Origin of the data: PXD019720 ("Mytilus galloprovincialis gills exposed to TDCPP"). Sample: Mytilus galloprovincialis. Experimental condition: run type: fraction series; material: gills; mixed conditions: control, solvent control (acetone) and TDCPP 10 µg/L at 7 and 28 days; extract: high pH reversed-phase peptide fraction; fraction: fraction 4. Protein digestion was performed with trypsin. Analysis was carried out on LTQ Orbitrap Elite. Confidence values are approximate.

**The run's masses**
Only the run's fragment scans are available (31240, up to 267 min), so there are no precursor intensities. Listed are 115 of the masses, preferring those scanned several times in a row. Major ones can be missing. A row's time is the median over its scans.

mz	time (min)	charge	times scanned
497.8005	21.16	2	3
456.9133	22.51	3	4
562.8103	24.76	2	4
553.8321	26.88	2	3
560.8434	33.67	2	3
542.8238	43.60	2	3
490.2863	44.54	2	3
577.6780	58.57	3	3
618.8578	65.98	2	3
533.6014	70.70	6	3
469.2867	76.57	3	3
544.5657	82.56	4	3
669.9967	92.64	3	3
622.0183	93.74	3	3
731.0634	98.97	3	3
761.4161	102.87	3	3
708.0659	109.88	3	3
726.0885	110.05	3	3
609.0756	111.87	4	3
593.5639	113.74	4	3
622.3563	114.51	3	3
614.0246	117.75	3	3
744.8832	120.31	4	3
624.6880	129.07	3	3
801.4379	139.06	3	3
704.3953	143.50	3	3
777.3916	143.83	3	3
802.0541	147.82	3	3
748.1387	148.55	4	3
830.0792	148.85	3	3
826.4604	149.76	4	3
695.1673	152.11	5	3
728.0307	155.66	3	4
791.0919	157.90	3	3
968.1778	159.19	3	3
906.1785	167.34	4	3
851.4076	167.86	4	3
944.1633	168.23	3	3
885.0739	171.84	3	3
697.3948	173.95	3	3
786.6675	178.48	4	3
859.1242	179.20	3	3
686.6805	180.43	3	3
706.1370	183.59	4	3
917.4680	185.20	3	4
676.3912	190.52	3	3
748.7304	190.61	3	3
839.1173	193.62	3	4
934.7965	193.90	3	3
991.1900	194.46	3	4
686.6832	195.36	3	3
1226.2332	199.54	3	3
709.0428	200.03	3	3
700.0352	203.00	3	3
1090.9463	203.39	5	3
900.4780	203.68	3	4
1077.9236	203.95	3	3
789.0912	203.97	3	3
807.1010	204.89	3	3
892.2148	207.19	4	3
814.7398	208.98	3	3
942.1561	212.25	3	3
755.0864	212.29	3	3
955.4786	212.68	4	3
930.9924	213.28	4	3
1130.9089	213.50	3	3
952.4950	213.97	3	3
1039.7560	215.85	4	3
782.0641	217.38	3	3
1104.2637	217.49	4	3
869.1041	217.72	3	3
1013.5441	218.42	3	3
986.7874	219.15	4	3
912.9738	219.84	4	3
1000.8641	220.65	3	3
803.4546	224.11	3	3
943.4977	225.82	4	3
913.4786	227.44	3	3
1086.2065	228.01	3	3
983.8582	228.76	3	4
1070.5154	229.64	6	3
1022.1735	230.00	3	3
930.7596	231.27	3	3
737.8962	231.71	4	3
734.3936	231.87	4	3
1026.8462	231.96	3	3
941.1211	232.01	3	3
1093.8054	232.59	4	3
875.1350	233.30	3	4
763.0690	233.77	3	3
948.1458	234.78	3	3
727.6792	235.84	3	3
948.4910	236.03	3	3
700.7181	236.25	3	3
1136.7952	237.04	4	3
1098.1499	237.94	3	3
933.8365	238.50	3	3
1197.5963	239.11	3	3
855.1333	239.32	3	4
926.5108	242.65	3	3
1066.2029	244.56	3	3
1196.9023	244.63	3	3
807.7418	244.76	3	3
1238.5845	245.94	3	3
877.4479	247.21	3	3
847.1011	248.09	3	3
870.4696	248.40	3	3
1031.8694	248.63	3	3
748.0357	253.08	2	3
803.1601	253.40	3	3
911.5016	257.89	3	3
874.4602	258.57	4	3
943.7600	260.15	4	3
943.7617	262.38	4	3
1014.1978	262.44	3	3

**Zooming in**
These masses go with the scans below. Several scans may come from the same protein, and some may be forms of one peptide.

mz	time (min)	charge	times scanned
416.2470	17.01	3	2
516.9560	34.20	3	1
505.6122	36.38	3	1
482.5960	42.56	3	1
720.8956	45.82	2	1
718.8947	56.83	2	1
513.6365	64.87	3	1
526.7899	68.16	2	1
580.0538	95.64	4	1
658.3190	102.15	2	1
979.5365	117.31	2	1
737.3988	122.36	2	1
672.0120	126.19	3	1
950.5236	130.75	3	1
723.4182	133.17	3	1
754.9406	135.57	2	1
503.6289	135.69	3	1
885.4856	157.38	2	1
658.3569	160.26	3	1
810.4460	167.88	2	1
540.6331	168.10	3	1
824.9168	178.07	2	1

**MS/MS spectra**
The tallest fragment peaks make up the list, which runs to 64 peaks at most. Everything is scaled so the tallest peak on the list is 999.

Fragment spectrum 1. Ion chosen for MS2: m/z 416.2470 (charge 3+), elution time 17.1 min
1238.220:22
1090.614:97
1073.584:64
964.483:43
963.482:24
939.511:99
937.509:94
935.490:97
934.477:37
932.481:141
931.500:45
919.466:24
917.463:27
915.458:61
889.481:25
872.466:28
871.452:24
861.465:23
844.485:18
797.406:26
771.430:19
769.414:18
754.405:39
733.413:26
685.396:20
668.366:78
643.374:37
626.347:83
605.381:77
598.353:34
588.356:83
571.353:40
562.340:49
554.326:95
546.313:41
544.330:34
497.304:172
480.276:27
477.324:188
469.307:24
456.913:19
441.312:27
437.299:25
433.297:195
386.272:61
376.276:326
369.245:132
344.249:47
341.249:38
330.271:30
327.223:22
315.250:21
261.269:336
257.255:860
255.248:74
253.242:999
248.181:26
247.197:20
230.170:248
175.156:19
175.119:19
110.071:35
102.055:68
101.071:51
Candidate peptides:
1. [TMT6plex]-RQGNEGK[TMT6plex] (confidence 0.99)
From: Uncharacterized protein (AM593_05816, A0A3L5TSW9)
Ion assignments: y1 376.276 | y2 433.297 | y3 562.340 | y6 861.465 | b1 386.272 | b3 571.353 | b4 685.396 | b6 871.452 | y3-H2O 544.330 | b2-NH3 497.304 | b3-NH3 554.326 | b4-NH3 668.366 | b5-NH3 797.406 | Q immonium 101.071 | E immonium 102.055 | cleaved tag 230.170

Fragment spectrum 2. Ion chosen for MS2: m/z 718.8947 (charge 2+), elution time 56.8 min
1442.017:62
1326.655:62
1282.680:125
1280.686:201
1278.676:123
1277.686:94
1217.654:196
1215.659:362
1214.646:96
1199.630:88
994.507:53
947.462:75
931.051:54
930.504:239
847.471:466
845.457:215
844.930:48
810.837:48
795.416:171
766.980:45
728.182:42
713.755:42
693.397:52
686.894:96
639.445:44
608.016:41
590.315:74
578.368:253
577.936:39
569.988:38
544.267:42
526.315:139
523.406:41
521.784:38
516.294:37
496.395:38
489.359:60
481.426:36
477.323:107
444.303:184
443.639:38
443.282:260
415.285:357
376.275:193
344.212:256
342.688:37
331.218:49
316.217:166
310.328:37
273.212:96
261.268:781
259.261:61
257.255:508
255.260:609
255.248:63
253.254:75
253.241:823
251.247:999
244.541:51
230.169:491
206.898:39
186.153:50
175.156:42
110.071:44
Candidate peptides:
1. [TMT6plex]-NVM[Oxidation]PGDTTK[TMT6plex] (confidence 0.99)
From: Outer dense fiber protein 3 (MGAL_10B080979, A0A8B6DGA0)
Ion assignments: y1 376.275 | y2 477.323 | y3 578.368 | y4 693.397 | y6 847.471 | y7 994.507 | b1 344.212 | b2 443.282 | b3 590.315 | y7-CH4SO 930.504 | b3-CH4SO 526.315 | b6-CH4SO 795.416 | a1 316.217 | a2 415.285 | precursor-CH4SO++ 686.894 | cleaved tag 230.169

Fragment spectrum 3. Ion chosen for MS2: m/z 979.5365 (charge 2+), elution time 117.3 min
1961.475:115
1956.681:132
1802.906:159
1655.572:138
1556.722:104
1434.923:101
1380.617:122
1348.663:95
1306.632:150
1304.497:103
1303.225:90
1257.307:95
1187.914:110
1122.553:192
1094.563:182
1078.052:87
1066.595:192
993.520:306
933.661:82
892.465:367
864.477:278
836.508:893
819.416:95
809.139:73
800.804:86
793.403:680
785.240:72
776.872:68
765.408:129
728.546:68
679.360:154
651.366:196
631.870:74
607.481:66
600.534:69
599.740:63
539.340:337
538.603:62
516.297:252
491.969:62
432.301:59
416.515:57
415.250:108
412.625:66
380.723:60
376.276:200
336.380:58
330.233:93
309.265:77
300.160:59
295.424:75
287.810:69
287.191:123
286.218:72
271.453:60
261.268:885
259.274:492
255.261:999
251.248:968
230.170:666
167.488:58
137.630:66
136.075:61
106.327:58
Candidate peptides:
1. [TMT6plex]-GAGTYNVTEPSIYK[TMT6plex] (confidence 0.99)
From: Outer dense fiber protein 3 (MGAL_10B080979, A0A8B6DGA0)
Ion assignments: y1 376.276 | y2 539.340 | y5 836.508 | y7 1066.595 | b1 287.191 | b3 415.250 | b4 516.297 | b5 679.360 | b6 793.403 | b7 892.465 | b8 993.520 | b9 1122.553 | a2 330.233 | a5 651.366 | a6 765.408 | a7 864.477 | a9 1094.563 | Y immonium 136.075 | cleaved tag 230.170

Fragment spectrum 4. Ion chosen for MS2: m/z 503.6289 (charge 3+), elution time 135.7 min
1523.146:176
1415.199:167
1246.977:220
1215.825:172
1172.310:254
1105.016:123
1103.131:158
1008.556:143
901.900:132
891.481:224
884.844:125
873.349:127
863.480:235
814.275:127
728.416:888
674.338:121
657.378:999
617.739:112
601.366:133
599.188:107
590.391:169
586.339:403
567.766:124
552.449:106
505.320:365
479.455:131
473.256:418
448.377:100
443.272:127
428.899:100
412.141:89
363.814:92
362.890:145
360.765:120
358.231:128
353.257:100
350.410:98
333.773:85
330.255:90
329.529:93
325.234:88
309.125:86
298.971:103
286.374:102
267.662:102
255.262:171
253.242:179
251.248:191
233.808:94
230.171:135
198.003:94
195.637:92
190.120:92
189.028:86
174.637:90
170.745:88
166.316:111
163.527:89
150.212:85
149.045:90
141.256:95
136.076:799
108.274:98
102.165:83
Candidate peptides:
1. [TMT6plex]-QDIAAYIEK[TMT6plex] (confidence 0.99)
From: alanine transaminase (MGAL_10B047857, A0A8B6EIW3)
Ion assignments: y2 505.320 | b1 358.231 | b2 473.256 | b3 586.339 | b4 657.378 | b5 728.416 | b6 891.481 | a6 863.480 | Y immonium 136.076 | cleaved tag 230.171

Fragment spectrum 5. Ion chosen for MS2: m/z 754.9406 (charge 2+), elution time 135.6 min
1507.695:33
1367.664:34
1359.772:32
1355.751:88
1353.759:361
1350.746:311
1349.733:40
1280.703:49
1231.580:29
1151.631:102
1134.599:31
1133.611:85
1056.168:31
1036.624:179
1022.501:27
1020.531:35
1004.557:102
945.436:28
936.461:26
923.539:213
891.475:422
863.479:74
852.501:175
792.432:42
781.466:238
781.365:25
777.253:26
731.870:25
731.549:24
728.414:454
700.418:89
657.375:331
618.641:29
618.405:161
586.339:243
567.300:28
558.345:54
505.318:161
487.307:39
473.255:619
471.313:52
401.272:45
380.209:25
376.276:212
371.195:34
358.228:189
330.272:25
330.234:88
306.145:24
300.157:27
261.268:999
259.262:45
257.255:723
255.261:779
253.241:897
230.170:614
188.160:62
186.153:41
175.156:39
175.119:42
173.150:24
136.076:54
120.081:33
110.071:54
Same neutral mass as scan 4, in a different charge state and at about the same time. The peaks in common include scan 4's b1, b2, b3, b4, b5, b6 and y2.
Candidate peptides:
1. [TMT6plex]-QDIAAYIEK[TMT6plex] (confidence 0.99)
From: alanine transaminase (MGAL_10B047857, A0A8B6EIW3)
Ion assignments: y1 376.276 | y2 505.318 | y3 618.405 | y4 781.466 | y5 852.501 | y6 923.539 | y7 1036.624 | b1 358.228 | b2 473.255 | b3 586.339 | b4 657.375 | b5 728.414 | b6 891.475 | b7 1004.557 | b8 1133.611 | y2-H2O 487.307 | a1 330.234 | a3 558.345 | a5 700.418 | a6 863.479 | int. DIA 300.157 | int. AAY 306.145 | int. DIAA 371.195 | Y immonium 136.076 | cleaved tag 230.170

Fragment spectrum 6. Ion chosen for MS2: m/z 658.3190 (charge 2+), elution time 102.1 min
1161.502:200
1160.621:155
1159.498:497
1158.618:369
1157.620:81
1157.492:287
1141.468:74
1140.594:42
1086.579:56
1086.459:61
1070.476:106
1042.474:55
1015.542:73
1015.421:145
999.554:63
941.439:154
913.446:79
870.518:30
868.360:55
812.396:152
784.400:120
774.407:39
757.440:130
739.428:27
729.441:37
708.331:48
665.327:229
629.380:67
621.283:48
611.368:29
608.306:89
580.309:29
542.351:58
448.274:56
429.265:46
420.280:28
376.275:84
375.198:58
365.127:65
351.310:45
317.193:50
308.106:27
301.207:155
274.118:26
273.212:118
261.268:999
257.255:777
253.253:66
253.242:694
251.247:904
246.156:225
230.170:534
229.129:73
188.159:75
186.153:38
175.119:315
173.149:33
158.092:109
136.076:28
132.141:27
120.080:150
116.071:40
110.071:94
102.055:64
Candidate peptides:
1. [TMT6plex]-AFC[Carbamidomethyl]GFEEAR (confidence 0.99)
From: phosphatidylinositol-3,4,5-trisphosphate 5-phosphatase (MGAL_10B061752, A0A8B6HDW2)
Ion assignments: y1 175.119 | y2 246.156 | y3 375.198 | y6 708.331 | y7 868.360 | y8 1015.421 | b1 301.207 | b2 448.274 | b3 608.306 | b4 665.327 | b5 812.396 | b6 941.439 | b7 1070.476 | y1-NH3 158.092 | y2-NH3 229.129 | a1 273.212 | a2 420.280 | a3 580.309 | a5 784.400 | a6 913.446 | int. FC[Carbamidomethyl]G 365.127 | E immonium 102.055 | F immonium 120.080 | cleaved tag 230.170

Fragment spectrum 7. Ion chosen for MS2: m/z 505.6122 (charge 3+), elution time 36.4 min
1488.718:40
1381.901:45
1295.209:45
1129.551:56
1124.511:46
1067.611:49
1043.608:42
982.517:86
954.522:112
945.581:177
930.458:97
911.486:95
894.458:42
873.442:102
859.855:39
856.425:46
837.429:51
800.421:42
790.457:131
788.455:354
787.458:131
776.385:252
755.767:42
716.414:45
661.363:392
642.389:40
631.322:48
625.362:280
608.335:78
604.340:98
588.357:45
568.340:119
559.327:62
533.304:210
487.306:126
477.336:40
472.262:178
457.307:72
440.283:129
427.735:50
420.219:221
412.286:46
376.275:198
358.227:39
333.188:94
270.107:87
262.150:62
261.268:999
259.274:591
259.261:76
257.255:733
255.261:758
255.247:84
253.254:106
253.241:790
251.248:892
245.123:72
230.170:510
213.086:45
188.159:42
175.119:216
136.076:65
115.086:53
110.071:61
Candidate peptides:
1. [TMT6plex]-RAQGPDGALSASR (confidence 0.99)
From: Nicotinate phosphoribosyltransferase (MGAL_10B028760, A0A8B6D3L1)
Ion assignments: y1 175.119 | y2 262.150 | y3 333.188 | y4 420.219 | y5 533.304 | y6 604.340 | y7 661.363 | y8 776.385 | y9 873.442 | y10 930.458 | y12 1129.551 | b2 457.307 | b4 642.389 | b6++ 427.735 | b7 911.486 | b8 982.517 | y2-NH3 245.123 | y9-NH3 856.425 | b2-NH3 440.283 | b3-NH3 568.340 | b4-NH3 625.362 | b6-NH3 837.429 | b7-NH3 894.458 | int. GPD 270.107 | cleaved tag 230.170

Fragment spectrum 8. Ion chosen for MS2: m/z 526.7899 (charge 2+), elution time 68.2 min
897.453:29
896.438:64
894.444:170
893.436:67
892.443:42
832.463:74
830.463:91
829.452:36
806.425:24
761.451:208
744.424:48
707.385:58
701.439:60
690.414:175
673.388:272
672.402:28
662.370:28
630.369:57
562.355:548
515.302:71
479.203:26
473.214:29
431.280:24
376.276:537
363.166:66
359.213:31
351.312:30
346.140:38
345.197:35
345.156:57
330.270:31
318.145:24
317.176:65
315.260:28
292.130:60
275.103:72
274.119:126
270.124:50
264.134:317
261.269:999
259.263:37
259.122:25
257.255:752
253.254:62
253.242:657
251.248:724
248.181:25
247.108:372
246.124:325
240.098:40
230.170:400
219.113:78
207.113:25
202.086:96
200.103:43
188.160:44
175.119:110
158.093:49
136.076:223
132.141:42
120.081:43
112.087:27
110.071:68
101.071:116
Candidate peptides:
1. [TMT6plex]-DVAFSGAR at M+1 (confidence 0.45)
2. other (confidence 0.55)
From: U2-associated protein SR140 (MGAL_10B030996, A0A8B6BK12), if the peptide is right
Ion assignments: y1 175.119 | y7 707.385 | b1 345.197 | b3 515.302 | b4 662.370 | b6 806.425 | y1-NH3 158.093 | R-NH3 immonium 112.087 | F immonium 120.081 | cleaved tag 230.170

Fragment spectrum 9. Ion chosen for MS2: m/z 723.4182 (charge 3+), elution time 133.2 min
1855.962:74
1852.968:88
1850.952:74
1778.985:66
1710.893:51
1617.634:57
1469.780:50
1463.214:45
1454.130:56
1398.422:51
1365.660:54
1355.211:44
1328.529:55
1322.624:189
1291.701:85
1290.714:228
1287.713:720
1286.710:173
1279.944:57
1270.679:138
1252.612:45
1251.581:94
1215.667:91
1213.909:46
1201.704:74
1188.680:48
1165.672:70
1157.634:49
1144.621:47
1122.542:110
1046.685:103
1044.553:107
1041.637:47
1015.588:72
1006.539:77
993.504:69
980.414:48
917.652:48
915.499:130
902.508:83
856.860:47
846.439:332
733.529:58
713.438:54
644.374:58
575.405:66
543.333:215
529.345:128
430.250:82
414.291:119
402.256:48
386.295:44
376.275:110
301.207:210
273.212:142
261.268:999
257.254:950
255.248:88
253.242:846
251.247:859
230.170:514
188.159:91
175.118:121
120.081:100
Candidate peptides:
1. [TMT6plex]-ALETSDFEEAIK[TMT6plex]K[TMT6plex] (confidence 0.99)
From: Stress-induced-phosphoprotein 1 (MGAL_10B006565, A0A8B6HJH3)
Ion assignments: y1 376.275 | y2 733.529 | y4 917.652 | y5 1046.685 | b1 301.207 | b2 414.291 | b3 543.333 | b4 644.374 | b6 846.439 | b7 993.504 | b8 1122.542 | b9 1251.581 | b10 1322.624 | a1 273.212 | a2 386.295 | F immonium 120.081 | cleaved tag 230.170

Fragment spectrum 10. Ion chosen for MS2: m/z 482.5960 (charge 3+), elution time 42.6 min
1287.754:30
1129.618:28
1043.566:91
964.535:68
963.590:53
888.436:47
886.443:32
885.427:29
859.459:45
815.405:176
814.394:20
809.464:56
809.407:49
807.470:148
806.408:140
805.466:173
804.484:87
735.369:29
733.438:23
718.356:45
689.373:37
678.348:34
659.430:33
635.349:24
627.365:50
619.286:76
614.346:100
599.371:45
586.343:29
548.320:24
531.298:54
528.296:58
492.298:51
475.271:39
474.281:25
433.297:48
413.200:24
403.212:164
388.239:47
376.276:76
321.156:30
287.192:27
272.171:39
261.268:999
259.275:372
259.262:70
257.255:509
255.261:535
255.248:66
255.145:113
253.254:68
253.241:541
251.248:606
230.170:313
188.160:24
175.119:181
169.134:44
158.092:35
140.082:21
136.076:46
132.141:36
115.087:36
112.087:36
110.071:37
Candidate peptides:
1. [TMT6plex]-GTSRPVTDMPR (confidence 0.99)
From: phosphatidylinositol-3,4,5-trisphosphate 5-phosphatase (MGAL_10B061752, A0A8B6HDW2)
Ion assignments: y1 175.119 | y2 272.171 | y3 403.212 | y5 619.286 | y6 718.356 | y7 815.405 | b1 287.192 | b2 388.239 | b3 475.271 | b8 1043.566 | y1-NH3 158.092 | y2-NH3 255.145 | b4-NH3 614.346 | R-NH3 immonium 112.087 | cleaved tag 230.170

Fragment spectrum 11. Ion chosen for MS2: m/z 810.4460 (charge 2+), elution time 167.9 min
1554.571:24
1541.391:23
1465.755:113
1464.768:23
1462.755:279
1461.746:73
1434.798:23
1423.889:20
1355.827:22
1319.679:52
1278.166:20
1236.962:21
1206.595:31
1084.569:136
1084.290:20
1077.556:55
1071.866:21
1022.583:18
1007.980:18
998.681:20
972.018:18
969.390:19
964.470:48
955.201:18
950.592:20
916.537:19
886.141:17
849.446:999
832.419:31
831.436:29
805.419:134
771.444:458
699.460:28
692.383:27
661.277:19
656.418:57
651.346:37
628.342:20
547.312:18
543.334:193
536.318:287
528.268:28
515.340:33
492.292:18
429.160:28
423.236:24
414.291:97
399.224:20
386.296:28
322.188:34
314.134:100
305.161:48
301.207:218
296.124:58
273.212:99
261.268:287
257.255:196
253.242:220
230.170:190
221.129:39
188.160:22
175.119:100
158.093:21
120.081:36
Candidate peptides:
1. [TMT6plex]-AIELDPTDITFR (confidence 0.99)
From: Stress-induced-phosphoprotein 1 (MGAL_10B006565, A0A8B6HJH3)
Ion assignments: y1 175.119 | y2 322.188 | y3 423.236 | y4 536.318 | y5 651.346 | y7 849.446 | y8 964.470 | y9 1077.556 | y10 1206.595 | y11 1319.679 | b1 301.207 | b2 414.291 | b3 543.334 | b4 656.418 | b5 771.444 | b8 1084.569 | y1-NH3 158.093 | y2-NH3 305.161 | y7-H2O 831.436 | y7-NH3 832.419 | a1 273.212 | a2 386.296 | a3 515.340 | int. DPT-H2O 296.124 | int. DPT 314.134 | int. DPTD 429.160 | int. PTDIT 528.268 | F immonium 120.081 | cleaved tag 230.170

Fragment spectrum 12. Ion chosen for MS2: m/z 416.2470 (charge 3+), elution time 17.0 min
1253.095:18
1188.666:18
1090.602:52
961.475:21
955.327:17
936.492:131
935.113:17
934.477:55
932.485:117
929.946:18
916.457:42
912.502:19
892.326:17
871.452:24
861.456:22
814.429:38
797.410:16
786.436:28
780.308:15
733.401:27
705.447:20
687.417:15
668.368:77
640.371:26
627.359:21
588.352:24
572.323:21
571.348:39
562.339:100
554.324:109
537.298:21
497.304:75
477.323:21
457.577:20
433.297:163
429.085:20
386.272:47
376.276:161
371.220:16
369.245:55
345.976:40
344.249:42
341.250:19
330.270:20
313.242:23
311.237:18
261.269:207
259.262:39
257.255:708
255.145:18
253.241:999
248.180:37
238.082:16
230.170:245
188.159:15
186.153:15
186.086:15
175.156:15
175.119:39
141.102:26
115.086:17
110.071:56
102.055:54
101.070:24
Same precursor as scan 1 and at about the same time. The peaks in common include scan 1's b1, b3, b6, y1, y2, y3 and y6.
Candidate peptides:
1. [TMT6plex]-RQGNEGK[TMT6plex] (confidence 0.99)
From: Uncharacterized protein (AM593_05816, A0A3L5TSW9)
Ion assignments: y1 376.276 | y2 433.297 | y3 562.339 | y5 733.401 | y6 861.456 | b1 386.272 | b3 571.348 | b5 814.429 | b6 871.452 | b2-NH3 497.304 | b3-NH3 554.324 | b4-NH3 668.368 | b5-NH3 797.410 | a5 786.436 | Q immonium 101.070 | E immonium 102.055 | cleaved tag 230.170

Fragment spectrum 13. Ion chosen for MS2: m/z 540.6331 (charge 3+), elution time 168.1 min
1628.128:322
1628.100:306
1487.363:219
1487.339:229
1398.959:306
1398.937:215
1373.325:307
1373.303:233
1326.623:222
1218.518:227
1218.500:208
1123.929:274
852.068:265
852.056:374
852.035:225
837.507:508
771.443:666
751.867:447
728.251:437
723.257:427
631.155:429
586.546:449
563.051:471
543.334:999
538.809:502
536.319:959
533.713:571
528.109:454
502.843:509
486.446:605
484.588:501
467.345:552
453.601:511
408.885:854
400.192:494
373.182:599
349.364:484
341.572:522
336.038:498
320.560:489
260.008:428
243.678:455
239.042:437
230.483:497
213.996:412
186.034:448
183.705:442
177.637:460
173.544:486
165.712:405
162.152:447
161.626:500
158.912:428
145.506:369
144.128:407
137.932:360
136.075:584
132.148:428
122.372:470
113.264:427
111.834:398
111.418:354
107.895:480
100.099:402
Same neutral mass as scan 11, at another charge and at about the same time. The peaks in common include scan 11's b3, b5 and y4.
Candidate peptides:
1. [TMT6plex]-AIELDPTDITFR (confidence 0.90)
From: Stress-induced-phosphoprotein 1 (MGAL_10B006565, A0A8B6HJH3)
Ion assignments: y4 536.319 | b3 543.334 | b5 771.443

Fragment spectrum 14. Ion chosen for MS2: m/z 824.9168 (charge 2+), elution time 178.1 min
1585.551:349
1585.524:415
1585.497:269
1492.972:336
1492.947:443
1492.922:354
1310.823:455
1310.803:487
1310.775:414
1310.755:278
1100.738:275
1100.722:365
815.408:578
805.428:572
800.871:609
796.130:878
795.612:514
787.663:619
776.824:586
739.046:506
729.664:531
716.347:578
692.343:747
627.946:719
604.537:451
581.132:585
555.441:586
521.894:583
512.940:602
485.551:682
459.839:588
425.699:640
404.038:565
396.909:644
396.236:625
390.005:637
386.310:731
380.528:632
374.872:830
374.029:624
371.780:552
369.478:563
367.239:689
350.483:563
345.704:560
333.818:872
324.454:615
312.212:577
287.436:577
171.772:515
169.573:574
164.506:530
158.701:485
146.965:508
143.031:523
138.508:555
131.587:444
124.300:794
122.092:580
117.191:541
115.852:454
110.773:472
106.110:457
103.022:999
Candidate peptides: unassigned

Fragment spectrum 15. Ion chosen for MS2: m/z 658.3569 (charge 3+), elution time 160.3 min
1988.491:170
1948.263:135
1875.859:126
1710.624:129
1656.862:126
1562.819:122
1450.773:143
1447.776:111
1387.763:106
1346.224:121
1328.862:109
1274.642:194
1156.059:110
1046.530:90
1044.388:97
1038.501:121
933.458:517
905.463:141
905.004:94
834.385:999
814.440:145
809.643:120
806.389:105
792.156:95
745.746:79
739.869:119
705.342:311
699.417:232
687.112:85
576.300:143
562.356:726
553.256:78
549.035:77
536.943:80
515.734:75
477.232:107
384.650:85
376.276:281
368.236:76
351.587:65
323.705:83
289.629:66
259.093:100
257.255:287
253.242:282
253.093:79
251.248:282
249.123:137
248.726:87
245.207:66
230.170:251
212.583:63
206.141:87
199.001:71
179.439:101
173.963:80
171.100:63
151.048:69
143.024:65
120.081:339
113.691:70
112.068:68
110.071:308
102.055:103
Candidate peptides:
1. [TMT6plex]-C[Carbamidomethyl]SVEEVILDHWK[TMT6plex] (confidence 0.99)
From: phosphoglucomutase (alpha-D-glucose-1,6-bisphosphate-dependent) (MGAL_10B086985, A0A8B6GQR1)
Ion assignments: y1 376.276 | y2 562.356 | y3 699.417 | y4 814.440 | b2 477.232 | b3 576.300 | b4 705.342 | b5 834.385 | b6 933.458 | b7 1046.530 | b9 1274.642 | a5 806.389 | a6 905.463 | int. DH 253.093 | int. EE 259.093 | E immonium 102.055 | H immonium 110.071 | cleaved tag 230.170

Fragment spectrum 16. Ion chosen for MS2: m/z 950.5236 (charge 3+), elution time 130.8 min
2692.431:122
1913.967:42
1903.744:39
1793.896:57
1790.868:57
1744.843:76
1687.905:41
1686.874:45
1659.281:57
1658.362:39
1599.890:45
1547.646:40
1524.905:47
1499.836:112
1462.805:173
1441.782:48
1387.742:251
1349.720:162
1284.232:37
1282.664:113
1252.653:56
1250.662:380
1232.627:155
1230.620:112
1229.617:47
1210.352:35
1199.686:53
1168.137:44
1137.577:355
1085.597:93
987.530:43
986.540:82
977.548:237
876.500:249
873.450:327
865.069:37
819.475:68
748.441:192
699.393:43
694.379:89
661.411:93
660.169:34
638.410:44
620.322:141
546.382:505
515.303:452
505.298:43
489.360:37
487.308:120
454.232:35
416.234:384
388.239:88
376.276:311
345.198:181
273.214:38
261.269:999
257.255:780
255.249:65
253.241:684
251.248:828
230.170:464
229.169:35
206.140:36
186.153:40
Candidate peptides:
1. [TMT6plex]-DAVPSK[TMT6plex]SEDIVLC[Carbamidomethyl]TGASDGIK[TMT6plex] (confidence 0.99)
From: alanine transaminase (MGAL_10B047857, A0A8B6EIW3)
Ion assignments: y1 376.276 | y2 489.360 | y3 546.382 | y4 661.411 | y5 748.441 | y6 819.475 | y7 876.500 | y8 977.548 | y9 1137.577 | y10 1250.662 | y11 1349.720 | y12 1462.805 | y15 1793.896 | y18++ 1168.137 | b1 345.198 | b2 416.234 | b3 515.303 | b5 699.393 | b9 1387.742 | b9++ 694.379 | b11 1599.890 | b14++ 987.530 | a2 388.239 | a3 487.308 | int. PSK[TMT6plex]SED 873.450 | cleaved tag 230.170

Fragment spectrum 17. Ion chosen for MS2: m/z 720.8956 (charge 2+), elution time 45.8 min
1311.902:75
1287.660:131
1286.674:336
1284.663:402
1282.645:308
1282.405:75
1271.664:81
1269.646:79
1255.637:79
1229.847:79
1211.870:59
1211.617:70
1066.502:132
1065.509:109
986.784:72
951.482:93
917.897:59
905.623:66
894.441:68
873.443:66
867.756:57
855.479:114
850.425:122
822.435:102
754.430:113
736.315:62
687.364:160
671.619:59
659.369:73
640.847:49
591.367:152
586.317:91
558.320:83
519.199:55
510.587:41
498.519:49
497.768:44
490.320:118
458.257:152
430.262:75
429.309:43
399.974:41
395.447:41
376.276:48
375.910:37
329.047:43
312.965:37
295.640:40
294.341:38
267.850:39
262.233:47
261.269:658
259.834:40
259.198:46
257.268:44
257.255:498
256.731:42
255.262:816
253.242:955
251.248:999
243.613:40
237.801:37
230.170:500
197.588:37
Candidate peptides:
1. [TMT6plex]-GGNQTYTNK[TMT6plex] (confidence 0.90)
From: Uncharacterized protein (MGAL_10B000692, A0A8B6E764)
Ion assignments: y1 376.276 | y2 490.320 | y3 591.367 | y4 754.430 | y5 855.479 | b3 458.257 | b4 586.317 | b5 687.364 | b6 850.425 | b7 951.482 | b8 1065.509 | a1 259.198 | a3 430.262 | a4 558.320 | a5 659.369 | a6 822.435 | cleaved tag 230.170

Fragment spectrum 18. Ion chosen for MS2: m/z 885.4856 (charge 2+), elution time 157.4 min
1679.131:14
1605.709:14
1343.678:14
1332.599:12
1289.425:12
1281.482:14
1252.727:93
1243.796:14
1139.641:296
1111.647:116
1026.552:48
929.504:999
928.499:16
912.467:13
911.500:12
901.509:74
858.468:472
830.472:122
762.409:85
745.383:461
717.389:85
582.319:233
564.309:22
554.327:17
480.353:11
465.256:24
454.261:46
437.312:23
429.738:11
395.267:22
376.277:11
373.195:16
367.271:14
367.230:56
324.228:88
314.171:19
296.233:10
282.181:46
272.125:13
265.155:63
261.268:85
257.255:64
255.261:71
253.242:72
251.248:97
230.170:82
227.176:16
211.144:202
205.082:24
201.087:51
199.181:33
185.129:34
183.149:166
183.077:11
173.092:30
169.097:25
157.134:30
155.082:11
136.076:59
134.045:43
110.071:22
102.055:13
Candidate peptides:
1. [TMT6plex]-HSQYLAPLIIAEAD (confidence 0.99)
From: Outer dense fiber protein 3 (MGAL_10B080979, A0A8B6DGA0)
Ion assignments: y1 134.045 | y2 205.082 | b1 367.230 | b2 454.261 | b3 582.319 | b4 745.383 | b5 858.468 | b6 929.504 | b7 1026.552 | b8 1139.641 | b9 1252.727 | b3-H2O 564.309 | b6-H2O 911.500 | a3 554.327 | a4 717.389 | a5 830.472 | a6 901.509 | a8 1111.647 | int. LA-CO 157.134 | int. AP 169.097 | int. AE-CO 173.092 | int. AE-H2O 183.077 | int. PL-CO 183.149 | int. LA 185.129 | int. LI-CO 199.181 | int. AE 201.087 | int. PL 211.144 | int. LI 227.176 | int. AEA 272.125 | int. LAP 282.181 | int. IAE 314.171 | int. PLI 324.228 | int. LAPL 395.267 | int. PLII 437.312 | E immonium 102.055 | H immonium 110.071 | Y immonium 136.076 | cleaved tag 230.170

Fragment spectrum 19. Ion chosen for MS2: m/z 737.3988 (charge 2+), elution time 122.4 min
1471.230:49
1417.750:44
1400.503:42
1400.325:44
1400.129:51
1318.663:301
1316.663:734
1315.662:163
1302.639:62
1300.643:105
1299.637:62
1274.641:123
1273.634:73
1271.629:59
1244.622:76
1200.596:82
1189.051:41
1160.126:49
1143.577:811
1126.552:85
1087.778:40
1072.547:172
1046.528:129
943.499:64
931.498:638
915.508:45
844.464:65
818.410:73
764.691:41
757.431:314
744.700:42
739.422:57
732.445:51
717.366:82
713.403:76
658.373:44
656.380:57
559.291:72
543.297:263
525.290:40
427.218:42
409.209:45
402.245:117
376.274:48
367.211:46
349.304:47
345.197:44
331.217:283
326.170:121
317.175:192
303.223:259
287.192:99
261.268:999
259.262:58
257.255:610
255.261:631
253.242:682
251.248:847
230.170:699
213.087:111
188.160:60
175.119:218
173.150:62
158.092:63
Candidate peptides:
1. [TMT6plex]-TPDLTWEQVR (confidence 0.99)
From: Adenosylhomocysteinase (MGAL_10B038663, A0A8B6G4Q1)
Ion assignments: y1 175.119 | y3 402.245 | y5 717.366 | y6 818.410 | y7 931.498 | y8 1046.528 | y9 1143.577 | b1 331.217 | b3 543.297 | b4 656.380 | b5 757.431 | b6 943.499 | b7 1072.547 | b8 1200.596 | y1-NH3 158.092 | y9-NH3 1126.552 | b3-H2O 525.290 | b5-H2O 739.422 | a1 303.223 | a6 915.508 | int. PDL 326.170 | int. PDLT 427.218 | cleaved tag 230.170

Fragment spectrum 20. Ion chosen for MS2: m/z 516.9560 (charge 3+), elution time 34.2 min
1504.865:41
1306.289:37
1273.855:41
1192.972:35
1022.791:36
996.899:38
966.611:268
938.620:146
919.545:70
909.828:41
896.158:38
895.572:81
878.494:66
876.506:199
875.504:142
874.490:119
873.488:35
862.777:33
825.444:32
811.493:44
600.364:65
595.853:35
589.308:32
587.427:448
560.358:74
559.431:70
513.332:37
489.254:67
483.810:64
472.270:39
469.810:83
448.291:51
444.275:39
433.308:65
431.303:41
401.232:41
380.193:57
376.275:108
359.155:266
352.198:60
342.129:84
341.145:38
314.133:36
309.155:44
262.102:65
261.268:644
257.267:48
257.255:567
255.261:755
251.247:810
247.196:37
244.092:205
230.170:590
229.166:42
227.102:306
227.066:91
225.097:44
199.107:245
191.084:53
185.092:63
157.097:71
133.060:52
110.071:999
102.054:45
Candidate peptides:
1. [TMT6plex]-K[TMT6plex]PGPGAHSPEN (confidence 0.99)
From: Outer dense fiber protein 3 (MGAL_10B080979, A0A8B6DGA0)
Ion assignments: y1 133.060 | y2 262.102 | y3 359.155 | b1 587.427 | b5 895.572 | b5++ 448.291 | b6 966.611 | b6++ 483.810 | b8++ 595.853 | y2-H2O 244.092 | y3-H2O 341.145 | y3-NH3 342.129 | a1 559.431 | a6 938.620 | int. PGPG 309.155 | int. SPE 314.133 | int. PGPGA 380.193 | E immonium 102.054 | H immonium 110.071 | cleaved tag 230.170

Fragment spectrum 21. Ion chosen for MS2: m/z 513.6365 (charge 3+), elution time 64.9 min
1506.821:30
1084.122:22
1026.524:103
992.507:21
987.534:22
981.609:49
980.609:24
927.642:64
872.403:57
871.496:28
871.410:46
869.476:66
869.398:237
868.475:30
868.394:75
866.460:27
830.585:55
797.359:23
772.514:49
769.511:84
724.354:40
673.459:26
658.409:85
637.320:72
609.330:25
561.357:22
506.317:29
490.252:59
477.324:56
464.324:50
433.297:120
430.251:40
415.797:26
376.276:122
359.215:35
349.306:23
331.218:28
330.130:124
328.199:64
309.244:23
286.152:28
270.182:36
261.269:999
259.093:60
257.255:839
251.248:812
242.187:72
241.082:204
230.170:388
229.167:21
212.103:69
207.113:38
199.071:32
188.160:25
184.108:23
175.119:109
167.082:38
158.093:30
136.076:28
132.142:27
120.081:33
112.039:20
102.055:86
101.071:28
Candidate peptides:
1. [Acetyl]-SEAAPNPPK[TMT6plex]K[TMT6plex] (confidence 0.90)
From: Large ribosomal subunit protein eL33 (MGAL_10B075712, A0A8B6D618)
Ion assignments: y1 376.276 | y3 830.585 | y3++ 415.797 | y4 927.642 | y4++ 464.324 | b2 259.093 | b3 330.130 | y6-NH3++ 561.357 | b2-H2O 241.082 | a1 102.055 | cleaved tag 230.170

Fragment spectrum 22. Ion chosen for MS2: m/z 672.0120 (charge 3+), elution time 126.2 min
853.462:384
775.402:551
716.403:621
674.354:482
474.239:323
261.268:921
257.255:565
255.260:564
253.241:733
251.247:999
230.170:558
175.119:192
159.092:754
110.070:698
Candidate peptides:
1. [TMT6plex]-DELSTWAEHNVINTR (confidence 0.90)
From: Uncharacterized protein (MGAL_10B000692, A0A8B6E764)
Ion assignments: y1 175.119 | y6 716.403 | y7 853.462 | b2 474.239 | b4 674.354 | b5 775.402 | H immonium 110.070 | W immonium 159.092 | cleaved tag 230.170

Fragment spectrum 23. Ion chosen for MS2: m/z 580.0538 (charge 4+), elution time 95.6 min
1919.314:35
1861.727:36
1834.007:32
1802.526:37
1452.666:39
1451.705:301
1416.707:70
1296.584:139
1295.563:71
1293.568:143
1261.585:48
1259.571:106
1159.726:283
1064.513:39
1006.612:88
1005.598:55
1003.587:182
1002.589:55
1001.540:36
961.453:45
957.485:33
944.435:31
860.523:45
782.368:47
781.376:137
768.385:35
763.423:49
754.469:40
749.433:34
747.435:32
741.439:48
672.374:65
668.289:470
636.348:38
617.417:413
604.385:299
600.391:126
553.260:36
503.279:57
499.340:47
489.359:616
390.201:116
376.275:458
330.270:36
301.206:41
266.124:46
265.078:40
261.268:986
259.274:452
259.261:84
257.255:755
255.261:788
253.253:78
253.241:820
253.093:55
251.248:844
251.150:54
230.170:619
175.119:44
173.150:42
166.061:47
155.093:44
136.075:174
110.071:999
Candidate peptides:
1. [TMT6plex]-C[Carbamidomethyl]YDLYK[TMT6plex]DC[Carbamidomethyl]HDIK[TMT6plex] (confidence 0.99)
From: Fibrillin 1 (MGAL_10B012174, A0A8B6BVV5)
Ion assignments: y1 376.275 | y2 489.359 | y3 604.385 | y4 741.439 | b1 390.201 | b2 553.260 | b3 668.289 | b4 781.376 | b5 944.435 | b7 1416.707 | int. DLYK[TMT6plex] 749.433 | H immonium 110.071 | Y immonium 136.075 | cleaved tag 230.170

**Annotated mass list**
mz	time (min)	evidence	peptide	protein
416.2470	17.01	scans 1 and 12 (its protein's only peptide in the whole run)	[TMT6plex]-RQGNEGK[TMT6plex]	Uncharacterized protein (A0A3L5TSW9) (rests on one peptide)
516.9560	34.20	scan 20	[TMT6plex]-K[TMT6plex]PGPGAHSPEN	Outer dense fiber protein 3 (A0A8B6DGA0)
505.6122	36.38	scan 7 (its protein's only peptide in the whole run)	[TMT6plex]-RAQGPDGALSASR	Nicotinate phosphoribosyltransferase (A0A8B6D3L1) (rests on one peptide)
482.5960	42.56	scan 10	[TMT6plex]-GTSRPVTDMPR	phosphatidylinositol-3,4,5-trisphosphate 5-phosphatase (A0A8B6HDW2)
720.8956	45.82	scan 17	[TMT6plex]-GGNQTYTNK[TMT6plex]	Uncharacterized protein (A0A8B6E764)
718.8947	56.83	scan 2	[TMT6plex]-NVM[Oxidation]PGDTTK[TMT6plex]	Outer dense fiber protein 3 (A0A8B6DGA0)
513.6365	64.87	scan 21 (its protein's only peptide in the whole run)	[Acetyl]-SEAAPNPPK[TMT6plex]K[TMT6plex]	Large ribosomal subunit protein eL33 (A0A8B6D618) (rests on one peptide)
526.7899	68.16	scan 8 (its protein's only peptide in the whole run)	[TMT6plex]-DVAFSGAR at M+1 (only a guess)	U2-associated protein SR140 (A0A8B6BK12), if the peptide is right (rests on one peptide)
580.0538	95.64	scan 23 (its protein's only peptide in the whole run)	[TMT6plex]-C[Carbamidomethyl]YDLYK[TMT6plex]DC[Carbamidomethyl]HDIK[TMT6plex]	Fibrillin 1 (A0A8B6BVV5) (rests on one peptide)
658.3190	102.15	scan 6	[TMT6plex]-AFC[Carbamidomethyl]GFEEAR	phosphatidylinositol-3,4,5-trisphosphate 5-phosphatase (A0A8B6HDW2)
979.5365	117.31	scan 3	[TMT6plex]-GAGTYNVTEPSIYK[TMT6plex]	Outer dense fiber protein 3 (A0A8B6DGA0)
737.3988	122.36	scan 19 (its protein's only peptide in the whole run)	[TMT6plex]-TPDLTWEQVR	Adenosylhomocysteinase (A0A8B6G4Q1) (rests on one peptide)
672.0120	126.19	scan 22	[TMT6plex]-DELSTWAEHNVINTR	Uncharacterized protein (A0A8B6E764)
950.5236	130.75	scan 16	[TMT6plex]-DAVPSK[TMT6plex]SEDIVLC[Carbamidomethyl]TGASDGIK[TMT6plex]	alanine transaminase (A0A8B6EIW3)
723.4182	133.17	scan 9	[TMT6plex]-ALETSDFEEAIK[TMT6plex]K[TMT6plex]	Stress-induced-phosphoprotein 1 (A0A8B6HJH3)
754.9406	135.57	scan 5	[TMT6plex]-QDIAAYIEK[TMT6plex]	alanine transaminase (A0A8B6EIW3)
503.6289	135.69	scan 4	[TMT6plex]-QDIAAYIEK[TMT6plex]	alanine transaminase (A0A8B6EIW3)
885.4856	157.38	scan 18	[TMT6plex]-HSQYLAPLIIAEAD	Outer dense fiber protein 3 (A0A8B6DGA0)
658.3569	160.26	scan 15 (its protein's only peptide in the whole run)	[TMT6plex]-C[Carbamidomethyl]SVEEVILDHWK[TMT6plex]	phosphoglucomutase (alpha-D-glucose-1,6-bisphosphate-dependent) (A0A8B6GQR1) (rests on one peptide)
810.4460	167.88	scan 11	[TMT6plex]-AIELDPTDITFR	Stress-induced-phosphoprotein 1 (A0A8B6HJH3)
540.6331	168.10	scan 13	[TMT6plex]-AIELDPTDITFR	Stress-induced-phosphoprotein 1 (A0A8B6HJH3)
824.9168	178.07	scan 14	unlabelled	-

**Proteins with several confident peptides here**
- Scans 2, 3, 18 and 20: 4 peptides of Outer dense fiber protein 3 (MGAL_10B080979, A0A8B6DGA0). These scans cover residues 178-191, 203-222 and 239-252 of its 252 residues.
- Scans 4, 5 and 16: 2 peptides of alanine transaminase (MGAL_10B047857, A0A8B6EIW3). These scans cover residues 132-140 and 142-162 of its 493 residues.
- Scans 6 and 10: 2 peptides of phosphatidylinositol-3,4,5-trisphosphate 5-phosphatase (MGAL_10B061752, A0A8B6HDW2). These scans cover residues 689-697 and 864-874 of its 1039 residues.
- Scans 9, 11 and 13: 2 peptides of Stress-induced-phosphoprotein 1 (MGAL_10B006565, A0A8B6HJH3). These scans cover residues 19-31 and 268-279 of its 557 residues.
- Scans 17 and 22: 2 peptides of Uncharacterized protein (MGAL_10B000692, A0A8B6E764). These scans cover residues 119-127 and 329-343 of its 361 residues.